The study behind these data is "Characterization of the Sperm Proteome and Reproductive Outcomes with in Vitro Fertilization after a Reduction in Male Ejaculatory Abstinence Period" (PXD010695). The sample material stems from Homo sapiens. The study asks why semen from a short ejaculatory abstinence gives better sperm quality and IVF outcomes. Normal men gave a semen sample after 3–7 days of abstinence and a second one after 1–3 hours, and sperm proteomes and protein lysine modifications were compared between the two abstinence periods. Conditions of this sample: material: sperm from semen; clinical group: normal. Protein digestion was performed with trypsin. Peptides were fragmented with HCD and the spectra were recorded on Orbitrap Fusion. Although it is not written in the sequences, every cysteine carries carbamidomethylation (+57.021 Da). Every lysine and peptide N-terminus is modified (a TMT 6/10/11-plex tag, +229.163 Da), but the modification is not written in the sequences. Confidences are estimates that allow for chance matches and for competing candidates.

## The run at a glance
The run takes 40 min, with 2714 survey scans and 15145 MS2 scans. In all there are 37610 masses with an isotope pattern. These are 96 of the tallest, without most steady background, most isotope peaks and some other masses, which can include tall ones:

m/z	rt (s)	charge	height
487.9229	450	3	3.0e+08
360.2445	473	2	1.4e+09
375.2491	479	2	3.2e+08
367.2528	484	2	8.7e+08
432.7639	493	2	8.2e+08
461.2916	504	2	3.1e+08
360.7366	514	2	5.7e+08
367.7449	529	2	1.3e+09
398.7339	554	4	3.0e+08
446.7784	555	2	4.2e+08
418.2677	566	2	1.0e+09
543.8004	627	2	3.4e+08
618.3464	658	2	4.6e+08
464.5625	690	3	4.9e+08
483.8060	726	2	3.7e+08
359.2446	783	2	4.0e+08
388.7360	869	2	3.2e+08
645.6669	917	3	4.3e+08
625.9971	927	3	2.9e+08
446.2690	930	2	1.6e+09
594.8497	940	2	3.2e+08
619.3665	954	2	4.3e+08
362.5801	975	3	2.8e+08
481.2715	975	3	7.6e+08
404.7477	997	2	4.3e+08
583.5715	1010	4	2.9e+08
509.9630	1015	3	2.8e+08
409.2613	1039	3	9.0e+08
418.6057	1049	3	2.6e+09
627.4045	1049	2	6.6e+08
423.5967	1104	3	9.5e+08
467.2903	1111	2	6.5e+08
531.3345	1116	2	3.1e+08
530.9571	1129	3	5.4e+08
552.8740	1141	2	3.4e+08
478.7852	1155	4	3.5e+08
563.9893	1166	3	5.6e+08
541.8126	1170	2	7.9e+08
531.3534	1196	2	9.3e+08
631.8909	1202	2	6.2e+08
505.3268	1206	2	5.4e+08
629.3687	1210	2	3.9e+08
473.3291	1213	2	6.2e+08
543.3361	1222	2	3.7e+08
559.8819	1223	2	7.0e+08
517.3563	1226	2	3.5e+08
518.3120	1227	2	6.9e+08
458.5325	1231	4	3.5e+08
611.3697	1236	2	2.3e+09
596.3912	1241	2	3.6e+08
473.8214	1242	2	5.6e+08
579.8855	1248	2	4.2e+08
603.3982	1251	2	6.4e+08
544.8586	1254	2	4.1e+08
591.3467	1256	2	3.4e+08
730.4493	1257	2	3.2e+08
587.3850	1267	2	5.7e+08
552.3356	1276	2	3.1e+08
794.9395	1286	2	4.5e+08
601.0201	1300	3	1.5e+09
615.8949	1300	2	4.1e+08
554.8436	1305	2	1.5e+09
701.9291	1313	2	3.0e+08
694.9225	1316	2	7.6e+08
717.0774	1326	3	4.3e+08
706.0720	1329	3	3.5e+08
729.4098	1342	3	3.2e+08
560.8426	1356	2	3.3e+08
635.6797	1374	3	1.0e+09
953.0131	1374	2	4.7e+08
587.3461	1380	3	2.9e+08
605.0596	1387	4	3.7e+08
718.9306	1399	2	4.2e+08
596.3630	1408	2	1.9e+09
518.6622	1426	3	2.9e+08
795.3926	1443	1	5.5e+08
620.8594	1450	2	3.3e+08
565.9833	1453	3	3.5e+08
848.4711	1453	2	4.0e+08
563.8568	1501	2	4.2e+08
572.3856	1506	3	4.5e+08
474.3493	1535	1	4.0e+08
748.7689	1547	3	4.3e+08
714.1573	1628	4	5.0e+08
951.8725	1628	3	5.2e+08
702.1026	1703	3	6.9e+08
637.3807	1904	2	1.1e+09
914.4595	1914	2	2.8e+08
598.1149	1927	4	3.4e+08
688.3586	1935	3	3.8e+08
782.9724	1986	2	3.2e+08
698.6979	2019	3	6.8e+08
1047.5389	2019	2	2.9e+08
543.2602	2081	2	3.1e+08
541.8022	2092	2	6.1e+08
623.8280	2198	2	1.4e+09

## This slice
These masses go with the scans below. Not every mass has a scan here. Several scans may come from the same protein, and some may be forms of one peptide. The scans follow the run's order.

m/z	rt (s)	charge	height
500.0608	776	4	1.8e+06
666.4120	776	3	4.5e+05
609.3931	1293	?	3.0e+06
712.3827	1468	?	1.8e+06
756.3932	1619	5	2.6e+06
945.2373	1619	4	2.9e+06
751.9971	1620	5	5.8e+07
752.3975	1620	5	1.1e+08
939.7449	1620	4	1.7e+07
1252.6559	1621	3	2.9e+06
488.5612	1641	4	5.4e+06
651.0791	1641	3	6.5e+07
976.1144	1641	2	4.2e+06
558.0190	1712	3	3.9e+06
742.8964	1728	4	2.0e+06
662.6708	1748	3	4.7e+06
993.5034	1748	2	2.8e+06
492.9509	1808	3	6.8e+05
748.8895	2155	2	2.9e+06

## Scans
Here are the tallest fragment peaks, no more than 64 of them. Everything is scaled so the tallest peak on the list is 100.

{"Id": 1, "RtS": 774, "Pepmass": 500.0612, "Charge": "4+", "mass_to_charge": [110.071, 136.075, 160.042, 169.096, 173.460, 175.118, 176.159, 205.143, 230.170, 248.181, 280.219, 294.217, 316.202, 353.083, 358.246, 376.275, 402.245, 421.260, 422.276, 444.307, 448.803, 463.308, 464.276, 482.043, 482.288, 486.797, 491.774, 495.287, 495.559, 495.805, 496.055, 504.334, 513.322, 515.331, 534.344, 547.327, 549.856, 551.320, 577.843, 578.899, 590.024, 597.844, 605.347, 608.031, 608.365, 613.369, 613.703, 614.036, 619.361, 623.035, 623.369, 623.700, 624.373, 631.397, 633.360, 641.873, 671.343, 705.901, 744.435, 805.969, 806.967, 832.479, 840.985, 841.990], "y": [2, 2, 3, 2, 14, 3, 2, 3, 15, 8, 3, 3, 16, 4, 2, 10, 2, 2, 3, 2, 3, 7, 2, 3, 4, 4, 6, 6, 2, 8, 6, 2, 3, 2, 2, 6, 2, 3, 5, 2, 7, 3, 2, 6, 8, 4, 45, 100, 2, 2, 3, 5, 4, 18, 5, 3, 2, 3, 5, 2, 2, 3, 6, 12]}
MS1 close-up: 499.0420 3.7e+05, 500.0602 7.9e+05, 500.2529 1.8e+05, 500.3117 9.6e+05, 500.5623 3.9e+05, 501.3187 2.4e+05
Peak identities:
* 136.075 = imm(Y)
* 230.170 = tag ion
* 294.217 = b_1^2
* 358.246 = b_2^2
* 376.275 = y_1
* 422.276 = b_3^2
* 448.803 = y_3^2
* 486.797 = b_4^2
* 495.559 = precursor-18^4
* 495.805 = precursor-17^4
* 496.055 = precursor-17^4+i
* 513.322 = y_4^2
* 551.320 = b_5^2
* 577.843 = y_5^2
* 633.360 = y_6-17^2
* 641.873 = y_6^2
* 705.901 = y_7^2
Proposed sequence: KQQEEYKK, probability 90%
Source protein: Ubiquitin-like modifier-activating enzyme 5 (UBA5, Q9GZZ9)

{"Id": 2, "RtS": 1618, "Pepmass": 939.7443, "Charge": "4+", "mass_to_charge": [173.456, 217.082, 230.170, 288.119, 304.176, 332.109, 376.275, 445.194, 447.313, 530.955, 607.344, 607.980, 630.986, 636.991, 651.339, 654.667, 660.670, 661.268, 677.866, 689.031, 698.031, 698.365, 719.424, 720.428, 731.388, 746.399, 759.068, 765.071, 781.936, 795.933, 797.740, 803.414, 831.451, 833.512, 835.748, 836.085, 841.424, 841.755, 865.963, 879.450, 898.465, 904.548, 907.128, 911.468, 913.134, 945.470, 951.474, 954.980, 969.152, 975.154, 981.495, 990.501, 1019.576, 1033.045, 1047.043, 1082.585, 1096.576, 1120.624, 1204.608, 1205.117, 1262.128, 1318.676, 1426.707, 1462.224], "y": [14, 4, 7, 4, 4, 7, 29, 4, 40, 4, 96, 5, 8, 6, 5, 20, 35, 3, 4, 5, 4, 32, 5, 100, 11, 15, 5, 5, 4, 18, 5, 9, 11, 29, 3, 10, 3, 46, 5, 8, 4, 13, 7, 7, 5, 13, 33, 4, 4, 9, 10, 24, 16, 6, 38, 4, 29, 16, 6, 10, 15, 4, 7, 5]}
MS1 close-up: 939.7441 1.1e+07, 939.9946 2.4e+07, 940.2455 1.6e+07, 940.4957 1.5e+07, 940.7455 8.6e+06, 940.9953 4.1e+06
Peak identities:
* 217.082 = internal TD
* 230.170 = tag ion
* 288.119 = internal TDA
* 304.176 = y_3^2
* 332.109 = internal TDD
* 376.275 = y_1
* 445.194 = internal TDDL
* 447.313 = y_2
* 530.955 = b_9^3
* 607.344 = y_3
* 607.980 = b_11^3
* 636.991 = b_12^3
* 660.670 = b_13^3
* 677.866 = b_7^2
* 698.365 = b_14^3
* 720.428 = y_4
* 731.388 = b_15^3
* 746.399 = b_8^2
* 765.071 = b_16^3
* 795.933 = b_9^2
* 803.414 = b_17^3
* 831.451 = b_10^2
* 833.512 = y_5
* 841.755 = b_18^3
* 879.450 = b_19^3
* 904.548 = y_6
* 911.468 = b_11^2
* 913.134 = b_20^3
* 951.474 = b_21^3
* 954.980 = b_12^2
* 975.154 = b_22^3
* 981.495 = b_13-18^2
* 990.501 = b_13^2
* 1019.576 = y_7
* 1047.043 = b_14^2
* 1096.576 = b_15^2
* 1120.624 = y_8
* 1204.608 = b_17^2
* 1205.117 = b_17^2+i
* 1262.128 = b_18^2
* 1318.676 = b_19^2
* 1426.707 = b_21^2
* 1462.224 = b_22^2
Proposed sequence: LKENNHCHVACSALVTDDLTDAIICAK, probability 99%
Source protein: Lysozyme-like protein 2 (LYZL2, Q7Z4W2)

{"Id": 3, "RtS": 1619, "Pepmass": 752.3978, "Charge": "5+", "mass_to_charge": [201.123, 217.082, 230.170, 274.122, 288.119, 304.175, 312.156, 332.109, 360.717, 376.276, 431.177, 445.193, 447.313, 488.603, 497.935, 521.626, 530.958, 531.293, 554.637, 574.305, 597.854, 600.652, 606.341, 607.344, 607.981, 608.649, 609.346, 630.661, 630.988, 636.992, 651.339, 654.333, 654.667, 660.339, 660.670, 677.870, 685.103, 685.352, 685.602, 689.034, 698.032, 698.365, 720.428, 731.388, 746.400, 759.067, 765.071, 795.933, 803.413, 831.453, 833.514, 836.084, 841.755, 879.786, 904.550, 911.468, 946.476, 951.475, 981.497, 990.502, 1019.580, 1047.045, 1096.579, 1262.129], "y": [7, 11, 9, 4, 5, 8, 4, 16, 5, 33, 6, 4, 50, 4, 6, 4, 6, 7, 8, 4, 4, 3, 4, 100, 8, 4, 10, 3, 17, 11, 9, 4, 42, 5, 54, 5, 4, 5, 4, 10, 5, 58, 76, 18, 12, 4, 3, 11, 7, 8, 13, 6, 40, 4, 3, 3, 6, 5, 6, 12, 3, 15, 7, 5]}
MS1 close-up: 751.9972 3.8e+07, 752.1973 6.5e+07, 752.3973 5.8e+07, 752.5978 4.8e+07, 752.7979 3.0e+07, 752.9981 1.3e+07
Peak identities:
* 201.123 = internal VT
* 217.082 = internal TD
* 230.170 = tag ion
* 274.122 = internal IC
* 288.119 = internal TDA
* 304.175 = y_3^2
* 332.109 = internal TDD
* 360.717 = y_4^2
* 376.276 = y_1
* 431.177 = internal VTDD
* 445.193 = internal TDDL
* 447.313 = y_2
* 497.935 = b_8^3
* 530.958 = b_9^3
* 531.293 = b_9^3+i
* 554.637 = b_10^3
* 597.854 = b_6^2
* 607.344 = y_3
* 607.981 = b_11^3
* 636.992 = b_12^3
* 660.670 = b_13^3
* 677.870 = b_7^2
* 698.365 = b_14^3
* 720.428 = y_4
* 731.388 = b_15^3
* 746.400 = b_8^2
* 765.071 = b_16^3
* 795.933 = b_9^2
* 803.413 = b_17^3
* 831.453 = b_10^2
* 833.514 = y_5
* 841.755 = b_18^3
* 904.550 = y_6
* 911.468 = b_11^2
* 946.476 = b_12-17^2
* 951.475 = b_21^3
* 981.497 = b_13-18^2
* 990.502 = b_13^2
* 1019.580 = y_7
* 1047.045 = b_14^2
* 1096.579 = b_15^2
* 1262.129 = b_18^2
Proposed sequence: LKENNHCHVACSALVTDDLTDAIICAK at M+2, probability 99%
Source protein: Lysozyme-like protein 2 (LYZL2, Q7Z4W2)

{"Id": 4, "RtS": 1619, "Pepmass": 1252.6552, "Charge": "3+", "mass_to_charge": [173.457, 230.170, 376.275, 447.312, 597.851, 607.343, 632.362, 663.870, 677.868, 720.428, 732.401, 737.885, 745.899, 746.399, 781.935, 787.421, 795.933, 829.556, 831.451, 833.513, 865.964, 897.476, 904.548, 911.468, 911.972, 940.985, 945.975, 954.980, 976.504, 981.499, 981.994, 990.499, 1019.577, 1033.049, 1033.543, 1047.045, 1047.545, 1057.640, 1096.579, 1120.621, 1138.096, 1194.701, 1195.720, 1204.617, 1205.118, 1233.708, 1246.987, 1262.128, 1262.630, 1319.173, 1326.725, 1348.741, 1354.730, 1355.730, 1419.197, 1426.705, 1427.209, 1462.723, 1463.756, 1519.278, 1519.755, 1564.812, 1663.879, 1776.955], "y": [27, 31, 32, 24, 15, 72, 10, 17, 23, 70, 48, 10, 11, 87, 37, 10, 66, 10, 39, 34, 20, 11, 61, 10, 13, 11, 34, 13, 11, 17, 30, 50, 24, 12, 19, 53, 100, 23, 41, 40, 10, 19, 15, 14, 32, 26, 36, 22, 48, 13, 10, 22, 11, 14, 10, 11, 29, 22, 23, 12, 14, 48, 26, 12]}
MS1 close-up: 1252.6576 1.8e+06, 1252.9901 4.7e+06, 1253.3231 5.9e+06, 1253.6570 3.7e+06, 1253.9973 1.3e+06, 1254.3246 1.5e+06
Same neutral mass as scan 2, in a different charge state and at about the same time. Shared peaks include that scan's y_1, y_2, y_3, y_4, y_5, y_6, y_7 and y_8.
Peak identities:
* 230.170 = tag ion
* 376.275 = y_1
* 447.312 = y_2
* 597.851 = b_6^2
* 607.343 = y_3
* 677.868 = b_7^2
* 720.428 = y_4
* 737.885 = b_8-17^2
* 746.399 = b_8^2
* 787.421 = b_9-17^2
* 795.933 = b_9^2
* 829.556 = b_3
* 831.451 = b_10^2
* 833.513 = y_5
* 904.548 = y_6
* 911.468 = b_11^2
* 911.972 = b_11^2+i
* 945.975 = b_12-18^2
* 954.980 = b_12^2
* 981.499 = b_13-18^2
* 981.994 = b_13-17^2
* 990.499 = b_13^2
* 1019.577 = y_7
* 1047.045 = b_14^2
* 1047.545 = b_14^2+i
* 1057.640 = b_5
* 1096.579 = b_15^2
* 1120.621 = y_8
* 1138.096 = b_16-18^2
* 1194.701 = b_6
* 1204.617 = b_17^2
* 1205.118 = b_17^2+i
* 1233.708 = y_9
* 1246.987 = precursor-17^3
* 1262.128 = b_18^2
* 1262.630 = b_18^2+i
* 1348.741 = y_10
* 1354.730 = b_7
* 1355.730 = b_7+i
* 1426.705 = b_21^2
* 1427.209 = b_21^2+i
* 1463.756 = y_11
* 1564.812 = y_12
* 1663.879 = y_13
* 1776.955 = y_14
Proposed sequence: LKENNHCHVACSALVTDDLTDAIICAK, probability 99%
Source protein: Lysozyme-like protein 2 (LYZL2, Q7Z4W2)

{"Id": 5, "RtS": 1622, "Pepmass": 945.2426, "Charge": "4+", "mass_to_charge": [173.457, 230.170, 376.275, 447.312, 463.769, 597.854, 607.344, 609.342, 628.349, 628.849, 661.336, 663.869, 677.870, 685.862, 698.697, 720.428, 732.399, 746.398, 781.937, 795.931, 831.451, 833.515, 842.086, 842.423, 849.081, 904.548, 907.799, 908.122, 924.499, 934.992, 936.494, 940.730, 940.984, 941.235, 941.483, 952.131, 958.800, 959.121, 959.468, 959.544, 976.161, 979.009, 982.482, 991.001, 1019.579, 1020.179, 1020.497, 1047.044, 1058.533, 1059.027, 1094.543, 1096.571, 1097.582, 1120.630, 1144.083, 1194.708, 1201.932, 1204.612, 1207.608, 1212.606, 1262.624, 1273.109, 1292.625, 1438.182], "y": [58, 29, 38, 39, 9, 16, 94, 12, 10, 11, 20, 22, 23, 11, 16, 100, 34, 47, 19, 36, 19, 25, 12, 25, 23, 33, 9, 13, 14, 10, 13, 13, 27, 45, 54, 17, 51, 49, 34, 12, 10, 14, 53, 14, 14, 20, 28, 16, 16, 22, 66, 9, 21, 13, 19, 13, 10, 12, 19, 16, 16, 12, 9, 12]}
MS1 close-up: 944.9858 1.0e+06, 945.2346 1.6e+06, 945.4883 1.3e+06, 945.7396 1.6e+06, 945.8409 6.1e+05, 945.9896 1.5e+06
Compared with scan 2, the neutral mass is about 21.99 Da heavier. Shared peaks include that scan's y_1, y_2, y_3, y_4, y_5, y_6, y_7 and y_8. Shifted by that mass, divided by the ion's charge: that scan's b_18^2 to 1273.109, b_18^3 to 849.081, b_21^3 to 958.800, b_22^3 to 982.482.
Peak identities:
* 230.170 = tag ion
* 376.275 = y_1
* 447.312 = y_2
* 597.854 = b_6^2
* 607.344 = y_3
* 677.870 = b_7^2
* 685.862 = y_10^2
* 720.428 = y_4
* 746.398 = b_8^2
* 795.931 = b_9^2
* 831.451 = b_10^2
* 833.515 = y_5
* 849.081 = b_18^3
* 904.548 = y_6
* 940.730 = precursor-18^4
* 940.984 = precursor-17^4
* 941.235 = precursor-17^4+i
* 941.483 = precursor-17^4+2i
* 958.800 = b_21^3
* 979.009 = y_16^2
* 982.482 = b_22^3
* 1019.579 = y_7
* 1020.179 = b_23^3
* 1047.044 = b_14^2
* 1059.027 = y_17^2
* 1094.543 = y_18^2
* 1096.571 = b_15^2
* 1120.630 = y_8
* 1144.083 = y_19^2
* 1194.708 = b_6
* 1204.612 = b_17^2
* 1212.606 = y_20^2
* 1273.109 = b_18^2
* 1292.625 = y_21^2
Proposed sequence: LKENNHCHVACSALVTDDLTDAIICAK with a sodium ion in place of a proton (+21.982 Da) (unlocalised), probability 90%
Source protein: Lysozyme-like protein 2 (LYZL2, Q7Z4W2)

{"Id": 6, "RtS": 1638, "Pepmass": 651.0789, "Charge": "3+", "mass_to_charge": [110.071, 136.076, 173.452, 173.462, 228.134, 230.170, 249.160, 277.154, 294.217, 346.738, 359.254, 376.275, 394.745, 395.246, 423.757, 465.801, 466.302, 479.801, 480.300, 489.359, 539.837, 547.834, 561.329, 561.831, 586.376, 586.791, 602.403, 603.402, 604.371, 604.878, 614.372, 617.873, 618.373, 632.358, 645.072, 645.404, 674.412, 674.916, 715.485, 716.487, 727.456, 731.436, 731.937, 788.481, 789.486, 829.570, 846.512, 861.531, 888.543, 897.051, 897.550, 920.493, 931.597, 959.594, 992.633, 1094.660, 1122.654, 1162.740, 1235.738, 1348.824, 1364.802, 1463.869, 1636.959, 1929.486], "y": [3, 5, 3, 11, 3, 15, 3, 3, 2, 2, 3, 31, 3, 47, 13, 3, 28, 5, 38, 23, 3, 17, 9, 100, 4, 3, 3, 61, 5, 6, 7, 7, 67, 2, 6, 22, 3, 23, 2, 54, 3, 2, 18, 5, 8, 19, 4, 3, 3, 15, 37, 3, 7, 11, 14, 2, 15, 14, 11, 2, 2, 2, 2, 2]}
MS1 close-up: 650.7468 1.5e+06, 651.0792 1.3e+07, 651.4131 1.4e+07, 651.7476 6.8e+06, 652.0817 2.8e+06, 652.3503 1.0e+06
Peak identities:
* 136.076 = imm(Y)
* 228.134 = internal IN
* 230.170 = tag ion
* 249.160 = internal IY-28
* 277.154 = internal IY
* 294.217 = b_1^2
* 376.275 = y_1
* 395.246 = b_3^2
* 423.757 = b_4^2
* 480.300 = b_5^2
* 489.359 = y_2
* 561.831 = b_6^2
* 586.376 = y_3-17
* 603.402 = y_3
* 618.373 = b_7^2
* 645.072 = precursor-18^3
* 645.404 = precursor-17^3
* 674.916 = b_8^2
* 716.487 = y_4
* 731.937 = b_9^2
* 788.481 = b_10^2
* 789.486 = b_3
* 829.570 = y_5
* 846.512 = b_4
* 931.597 = a_5
* 959.594 = b_5
* 992.633 = y_6
* 1094.660 = a_6
* 1122.654 = b_6
* 1162.740 = y_8
* 1235.738 = b_7
* 1348.824 = b_8
* 1364.802 = y_10
Proposed sequence: KSDGIYIINLK, probability 99%
Source protein: Small ribosomal subunit protein uS2B (RPSA2, A0A8I5KQE6) (or a close relative)

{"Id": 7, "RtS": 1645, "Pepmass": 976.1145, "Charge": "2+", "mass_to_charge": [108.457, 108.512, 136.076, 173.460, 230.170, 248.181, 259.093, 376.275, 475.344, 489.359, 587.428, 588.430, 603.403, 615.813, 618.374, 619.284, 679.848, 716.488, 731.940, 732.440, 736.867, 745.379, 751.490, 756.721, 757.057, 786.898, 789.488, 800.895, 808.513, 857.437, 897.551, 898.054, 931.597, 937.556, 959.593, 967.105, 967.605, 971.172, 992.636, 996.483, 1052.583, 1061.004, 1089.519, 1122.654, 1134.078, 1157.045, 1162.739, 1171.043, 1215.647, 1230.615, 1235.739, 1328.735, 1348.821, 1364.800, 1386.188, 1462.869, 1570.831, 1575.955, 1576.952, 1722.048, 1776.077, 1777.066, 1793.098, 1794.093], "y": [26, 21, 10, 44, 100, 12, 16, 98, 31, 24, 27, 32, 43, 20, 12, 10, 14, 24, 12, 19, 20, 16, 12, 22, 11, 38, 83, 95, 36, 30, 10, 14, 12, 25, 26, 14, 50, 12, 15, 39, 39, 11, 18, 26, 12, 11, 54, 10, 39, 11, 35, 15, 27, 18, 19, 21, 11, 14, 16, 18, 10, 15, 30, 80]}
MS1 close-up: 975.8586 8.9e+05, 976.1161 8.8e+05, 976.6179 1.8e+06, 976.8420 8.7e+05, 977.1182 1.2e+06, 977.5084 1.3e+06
Same neutral mass as scan 6, in a different charge state and at about the same time. Recurring here: scan 6's b_9^2, y_1, y_2, y_3, y_4, y_6, y_8 and y_10.
Peak identities:
* 136.076 = imm(Y)
* 230.170 = tag ion
* 376.275 = y_1
* 489.359 = y_2
* 587.428 = b_1
* 603.403 = y_3
* 618.374 = b_7^2
* 716.488 = y_4
* 731.940 = b_9^2
* 732.440 = b_9^2+i
* 789.488 = b_3
* 931.597 = a_5
* 959.593 = b_5
* 967.105 = precursor-18^2
* 967.605 = precursor-17^2
* 992.636 = y_6
* 1122.654 = b_6
* 1162.739 = y_8
* 1235.739 = b_7
* 1348.821 = b_8
* 1364.800 = y_10
* 1462.869 = b_9
* 1575.955 = b_10
* 1576.952 = b_10+i
Proposed sequence: KSDGIYIINLK, probability 99%
Source protein: Small ribosomal subunit protein uS2B (RPSA2, A0A8I5KQE6) (or a close relative)

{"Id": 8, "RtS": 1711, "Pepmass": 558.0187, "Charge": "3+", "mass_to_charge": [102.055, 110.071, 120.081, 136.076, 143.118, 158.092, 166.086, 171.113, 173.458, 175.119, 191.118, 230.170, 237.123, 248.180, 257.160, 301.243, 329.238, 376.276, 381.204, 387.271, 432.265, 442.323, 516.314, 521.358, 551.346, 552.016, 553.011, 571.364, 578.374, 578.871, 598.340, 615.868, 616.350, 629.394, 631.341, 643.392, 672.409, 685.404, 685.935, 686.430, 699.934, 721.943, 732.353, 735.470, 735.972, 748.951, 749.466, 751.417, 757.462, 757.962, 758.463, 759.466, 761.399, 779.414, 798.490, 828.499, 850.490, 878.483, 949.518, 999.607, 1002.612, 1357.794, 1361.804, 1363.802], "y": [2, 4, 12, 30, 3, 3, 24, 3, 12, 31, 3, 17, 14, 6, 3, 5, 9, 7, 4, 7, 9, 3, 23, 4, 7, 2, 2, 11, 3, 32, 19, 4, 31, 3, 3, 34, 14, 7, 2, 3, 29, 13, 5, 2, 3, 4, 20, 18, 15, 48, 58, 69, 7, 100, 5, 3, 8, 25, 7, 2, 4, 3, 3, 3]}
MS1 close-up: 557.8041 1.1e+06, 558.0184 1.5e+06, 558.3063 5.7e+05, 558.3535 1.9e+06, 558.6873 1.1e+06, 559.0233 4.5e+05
Peak identities:
* 102.055 = imm(E)
* 158.092 = y_1-17
* 175.119 = y_1
* 230.170 = tag ion
* 257.160 = y_2-17
* 301.243 = a_1
* 329.238 = b_1
* 387.271 = y_3
* 442.323 = b_2
* 516.314 = y_4
* 521.358 = b_5^2
* 551.346 = y_7^2
* 552.016 = precursor-18^3
* 571.364 = b_3
* 578.871 = b_6^2
* 615.868 = y_8^2
* 631.341 = y_5
* 643.392 = b_7^2
* 672.409 = y_9^2
* 699.934 = b_8^2
* 749.466 = b_9^2
Proposed sequence: VLELKDELVR, probability 98%
Source protein: IQ and AAA domain-containing protein 1-like (IQCA1L, A6NCM1)

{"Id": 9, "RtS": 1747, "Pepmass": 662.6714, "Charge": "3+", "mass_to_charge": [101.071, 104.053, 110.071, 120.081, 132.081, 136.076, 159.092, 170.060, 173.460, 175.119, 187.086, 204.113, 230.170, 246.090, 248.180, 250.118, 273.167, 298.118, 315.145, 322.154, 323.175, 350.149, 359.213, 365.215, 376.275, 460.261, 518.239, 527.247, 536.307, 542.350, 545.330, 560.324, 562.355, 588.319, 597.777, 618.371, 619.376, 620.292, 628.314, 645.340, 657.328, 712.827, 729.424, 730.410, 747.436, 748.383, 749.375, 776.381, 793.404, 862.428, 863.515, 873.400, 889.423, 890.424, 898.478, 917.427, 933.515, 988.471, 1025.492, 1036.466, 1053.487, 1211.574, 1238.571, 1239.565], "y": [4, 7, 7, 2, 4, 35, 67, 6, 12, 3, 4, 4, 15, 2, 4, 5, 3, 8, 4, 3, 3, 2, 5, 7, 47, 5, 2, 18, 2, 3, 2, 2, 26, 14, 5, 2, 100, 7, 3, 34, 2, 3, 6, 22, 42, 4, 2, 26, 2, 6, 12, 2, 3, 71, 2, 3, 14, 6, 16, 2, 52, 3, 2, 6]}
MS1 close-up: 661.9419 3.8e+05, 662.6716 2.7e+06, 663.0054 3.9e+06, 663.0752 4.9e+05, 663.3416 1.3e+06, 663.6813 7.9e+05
Peak identities:
* 101.071 = imm(Q)
* 104.053 = imm(M)
* 136.076 = imm(Y)
* 159.092 = imm(W)
* 230.170 = tag ion
* 246.090 = internal MN
* 273.167 = y_2-17^2
* 315.145 = internal WQ
* 322.154 = internal YW-28
* 350.149 = internal YW
* 359.213 = b_1
* 376.275 = y_1
* 460.261 = b_2
* 545.330 = y_2-17
* 560.324 = a_3
* 562.355 = y_2
* 588.319 = b_3
* 619.376 = y_3
* 628.314 = b_4-17
* 645.340 = b_4
* 729.424 = y_4-18
* 730.410 = y_4-17
* 747.436 = y_4
* 748.383 = a_5
* 776.381 = b_5
* 862.428 = a_6
* 873.400 = b_6-17
* 890.424 = b_6
* 933.515 = y_5
* 1025.492 = a_7
* 1036.466 = b_7-17
* 1053.487 = b_7
* 1211.574 = a_8
* 1239.565 = b_8
Proposed sequence: ETQGMNYWQGWK, probability 99%
Source protein: Lysozyme-like protein 2 (LYZL2, Q7Z4W2) (or a close relative)

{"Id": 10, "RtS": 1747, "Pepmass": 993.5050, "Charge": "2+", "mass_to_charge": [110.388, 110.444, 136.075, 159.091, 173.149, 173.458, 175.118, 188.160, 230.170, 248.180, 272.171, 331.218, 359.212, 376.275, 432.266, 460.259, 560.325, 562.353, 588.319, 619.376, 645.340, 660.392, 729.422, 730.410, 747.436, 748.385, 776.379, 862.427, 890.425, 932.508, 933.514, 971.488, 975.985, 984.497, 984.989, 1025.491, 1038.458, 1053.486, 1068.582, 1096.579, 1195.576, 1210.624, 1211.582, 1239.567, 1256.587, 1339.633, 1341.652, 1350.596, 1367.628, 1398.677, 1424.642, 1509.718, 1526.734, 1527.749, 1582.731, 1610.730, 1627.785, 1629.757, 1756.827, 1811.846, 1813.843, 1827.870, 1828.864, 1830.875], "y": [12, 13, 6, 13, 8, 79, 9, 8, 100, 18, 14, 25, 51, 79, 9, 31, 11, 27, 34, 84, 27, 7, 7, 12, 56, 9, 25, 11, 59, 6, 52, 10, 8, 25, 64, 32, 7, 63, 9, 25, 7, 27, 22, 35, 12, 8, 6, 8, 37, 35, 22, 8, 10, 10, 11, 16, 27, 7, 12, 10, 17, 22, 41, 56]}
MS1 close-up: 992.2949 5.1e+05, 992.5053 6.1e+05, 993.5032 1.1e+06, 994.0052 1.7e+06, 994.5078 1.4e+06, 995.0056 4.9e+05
Same neutral mass as scan 9, in a different charge state and at about the same time. Shared peaks include that scan's b_6, b_7, b_8, y_1, y_2, y_3, y_4 and y_5.
Peak identities:
* 136.075 = imm(Y)
* 159.091 = imm(W)
* 230.170 = tag ion
* 331.218 = a_1
* 359.212 = b_1
* 376.275 = y_1
* 432.266 = a_2
* 460.259 = b_2
* 560.325 = a_3
* 562.353 = y_2
* 588.319 = b_3
* 619.376 = y_3
* 645.340 = b_4
* 729.422 = y_4-18
* 730.410 = y_4-17
* 747.436 = y_4
* 748.385 = a_5
* 776.379 = b_5
* 862.427 = a_6
* 890.425 = b_6
* 933.514 = y_5
* 984.497 = precursor-18^2
* 984.989 = precursor-17^2
* 1025.491 = a_7
* 1053.486 = b_7
* 1096.579 = y_6
* 1210.624 = y_7
* 1239.567 = b_8
* 1339.633 = a_9
* 1341.652 = y_8
* 1350.596 = b_9-17
* 1367.628 = b_9
* 1398.677 = y_9
* 1424.642 = b_10
* 1509.718 = y_10-17
* 1526.734 = y_10
* 1527.749 = y_10+i
* 1582.731 = a_11
* 1610.730 = b_11
* 1627.785 = y_11
Proposed sequence: ETQGMNYWQGWK, probability 99%
Source protein: Lysozyme-like protein 2 (LYZL2, Q7Z4W2) (or a close relative)

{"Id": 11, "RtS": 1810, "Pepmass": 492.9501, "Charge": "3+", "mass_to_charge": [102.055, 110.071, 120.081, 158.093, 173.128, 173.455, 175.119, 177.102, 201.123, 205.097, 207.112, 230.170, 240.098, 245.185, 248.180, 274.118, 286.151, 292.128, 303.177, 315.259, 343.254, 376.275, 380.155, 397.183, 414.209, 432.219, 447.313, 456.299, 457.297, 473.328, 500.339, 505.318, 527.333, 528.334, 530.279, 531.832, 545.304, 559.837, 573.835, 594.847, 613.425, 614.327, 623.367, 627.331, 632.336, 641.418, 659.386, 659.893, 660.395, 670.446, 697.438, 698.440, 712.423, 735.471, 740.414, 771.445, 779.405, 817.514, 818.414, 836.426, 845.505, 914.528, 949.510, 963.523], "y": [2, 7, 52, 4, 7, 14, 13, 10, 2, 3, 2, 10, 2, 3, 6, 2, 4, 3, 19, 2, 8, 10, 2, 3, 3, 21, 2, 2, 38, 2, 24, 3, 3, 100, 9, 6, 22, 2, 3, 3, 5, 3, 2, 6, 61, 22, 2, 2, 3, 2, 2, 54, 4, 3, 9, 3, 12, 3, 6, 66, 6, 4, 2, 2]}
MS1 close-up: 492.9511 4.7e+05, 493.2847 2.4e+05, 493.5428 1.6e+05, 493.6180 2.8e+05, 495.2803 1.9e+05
Peak identities:
* 102.055 = imm(E)
* 120.081 = imm(F)
* 158.093 = y_1-17
* 173.128 = internal SL-28
* 175.119 = y_1
* 177.102 = internal GF-28
* 201.123 = internal SL
* 205.097 = internal GF
* 230.170 = tag ion
* 274.118 = internal GFS-18
* 286.151 = y_2-17
* 292.128 = internal GFS
* 303.177 = y_2
* 315.259 = a_1
* 343.254 = b_1
* 414.209 = y_3-18
* 432.219 = y_3
* 457.297 = b_2
* 500.339 = a_3
* 528.334 = b_3
* 545.304 = y_4
* 613.425 = a_4
* 614.327 = y_5-18
* 632.336 = y_5
* 641.418 = b_4
* 670.446 = a_5
* 698.440 = b_5
* 779.405 = y_6
* 817.514 = a_6
* 818.414 = y_7-18
* 836.426 = y_7
* 845.505 = b_6
* 914.528 = b_7-18
* 949.510 = y_8
Proposed sequence: LNALGFSLEQR, probability 99%
Source protein: Cytospin-A (SPECC1L, Q69YQ0)

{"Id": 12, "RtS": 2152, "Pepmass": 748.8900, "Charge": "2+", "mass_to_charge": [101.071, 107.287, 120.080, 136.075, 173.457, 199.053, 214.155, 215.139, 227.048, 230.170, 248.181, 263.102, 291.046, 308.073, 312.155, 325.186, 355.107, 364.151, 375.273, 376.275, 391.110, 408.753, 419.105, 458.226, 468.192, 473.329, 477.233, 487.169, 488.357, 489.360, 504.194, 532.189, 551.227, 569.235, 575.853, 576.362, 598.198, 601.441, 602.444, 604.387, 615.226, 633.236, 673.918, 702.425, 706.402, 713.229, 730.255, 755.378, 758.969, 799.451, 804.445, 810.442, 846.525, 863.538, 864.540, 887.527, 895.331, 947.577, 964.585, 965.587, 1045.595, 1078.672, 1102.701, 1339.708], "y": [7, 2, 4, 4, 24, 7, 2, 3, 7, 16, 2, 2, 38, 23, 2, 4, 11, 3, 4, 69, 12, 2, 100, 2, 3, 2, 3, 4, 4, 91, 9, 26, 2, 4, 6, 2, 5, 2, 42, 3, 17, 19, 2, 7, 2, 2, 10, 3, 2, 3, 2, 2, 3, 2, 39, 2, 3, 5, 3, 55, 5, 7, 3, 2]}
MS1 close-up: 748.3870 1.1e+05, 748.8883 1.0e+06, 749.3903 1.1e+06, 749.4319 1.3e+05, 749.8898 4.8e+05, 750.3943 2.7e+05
Peak identities: -
Proposed sequence: unidentified

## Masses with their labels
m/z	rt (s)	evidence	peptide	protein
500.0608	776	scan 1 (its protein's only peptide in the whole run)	KQQEEYKK	UBA5 (rests on one peptide)
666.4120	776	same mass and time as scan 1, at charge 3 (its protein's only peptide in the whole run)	KQQEEYKK	UBA5 (rests on one peptide)
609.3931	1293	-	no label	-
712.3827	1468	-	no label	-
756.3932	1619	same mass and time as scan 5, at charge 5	LKENNHCHVACSALVTDDLTDAIICAK with a sodium ion in place of a proton (+21.982 Da); the site is not settled	LYZL2
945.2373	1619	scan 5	LKENNHCHVACSALVTDDLTDAIICAK + a sodium ion in place of a proton (+21.982 Da) (site open)	LYZL2
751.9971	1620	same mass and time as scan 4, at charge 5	LKENNHCHVACSALVTDDLTDAIICAK	LYZL2
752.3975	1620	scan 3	LKENNHCHVACSALVTDDLTDAIICAK at M+2	LYZL2
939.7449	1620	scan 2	LKENNHCHVACSALVTDDLTDAIICAK	LYZL2
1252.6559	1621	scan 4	LKENNHCHVACSALVTDDLTDAIICAK	LYZL2
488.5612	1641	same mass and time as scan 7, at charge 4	KSDGIYIINLK	RPSA2 (or a close relative)
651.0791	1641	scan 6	KSDGIYIINLK	RPSA2 (or a close relative)
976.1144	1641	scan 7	KSDGIYIINLK	RPSA2 (or a close relative)
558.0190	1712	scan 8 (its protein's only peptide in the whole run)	VLELKDELVR	IQCA1L (rests on one peptide)
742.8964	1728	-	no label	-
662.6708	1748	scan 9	ETQGMNYWQGWK	LYZL2 (or a close relative)
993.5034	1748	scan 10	ETQGMNYWQGWK	LYZL2 (or a close relative)
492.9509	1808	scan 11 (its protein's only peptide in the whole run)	LNALGFSLEQR	SPECC1L (rests on one peptide)
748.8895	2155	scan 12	no label	-

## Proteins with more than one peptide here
- Scans 2, 3, 4, 5, 9 and 10: 2 peptides of Lysozyme-like protein 2 (LYZL2, Q7Z4W2). These scans cover residues 88-114 and 119-130 of its 148 residues. 1 of the peptides could also come from a close relative.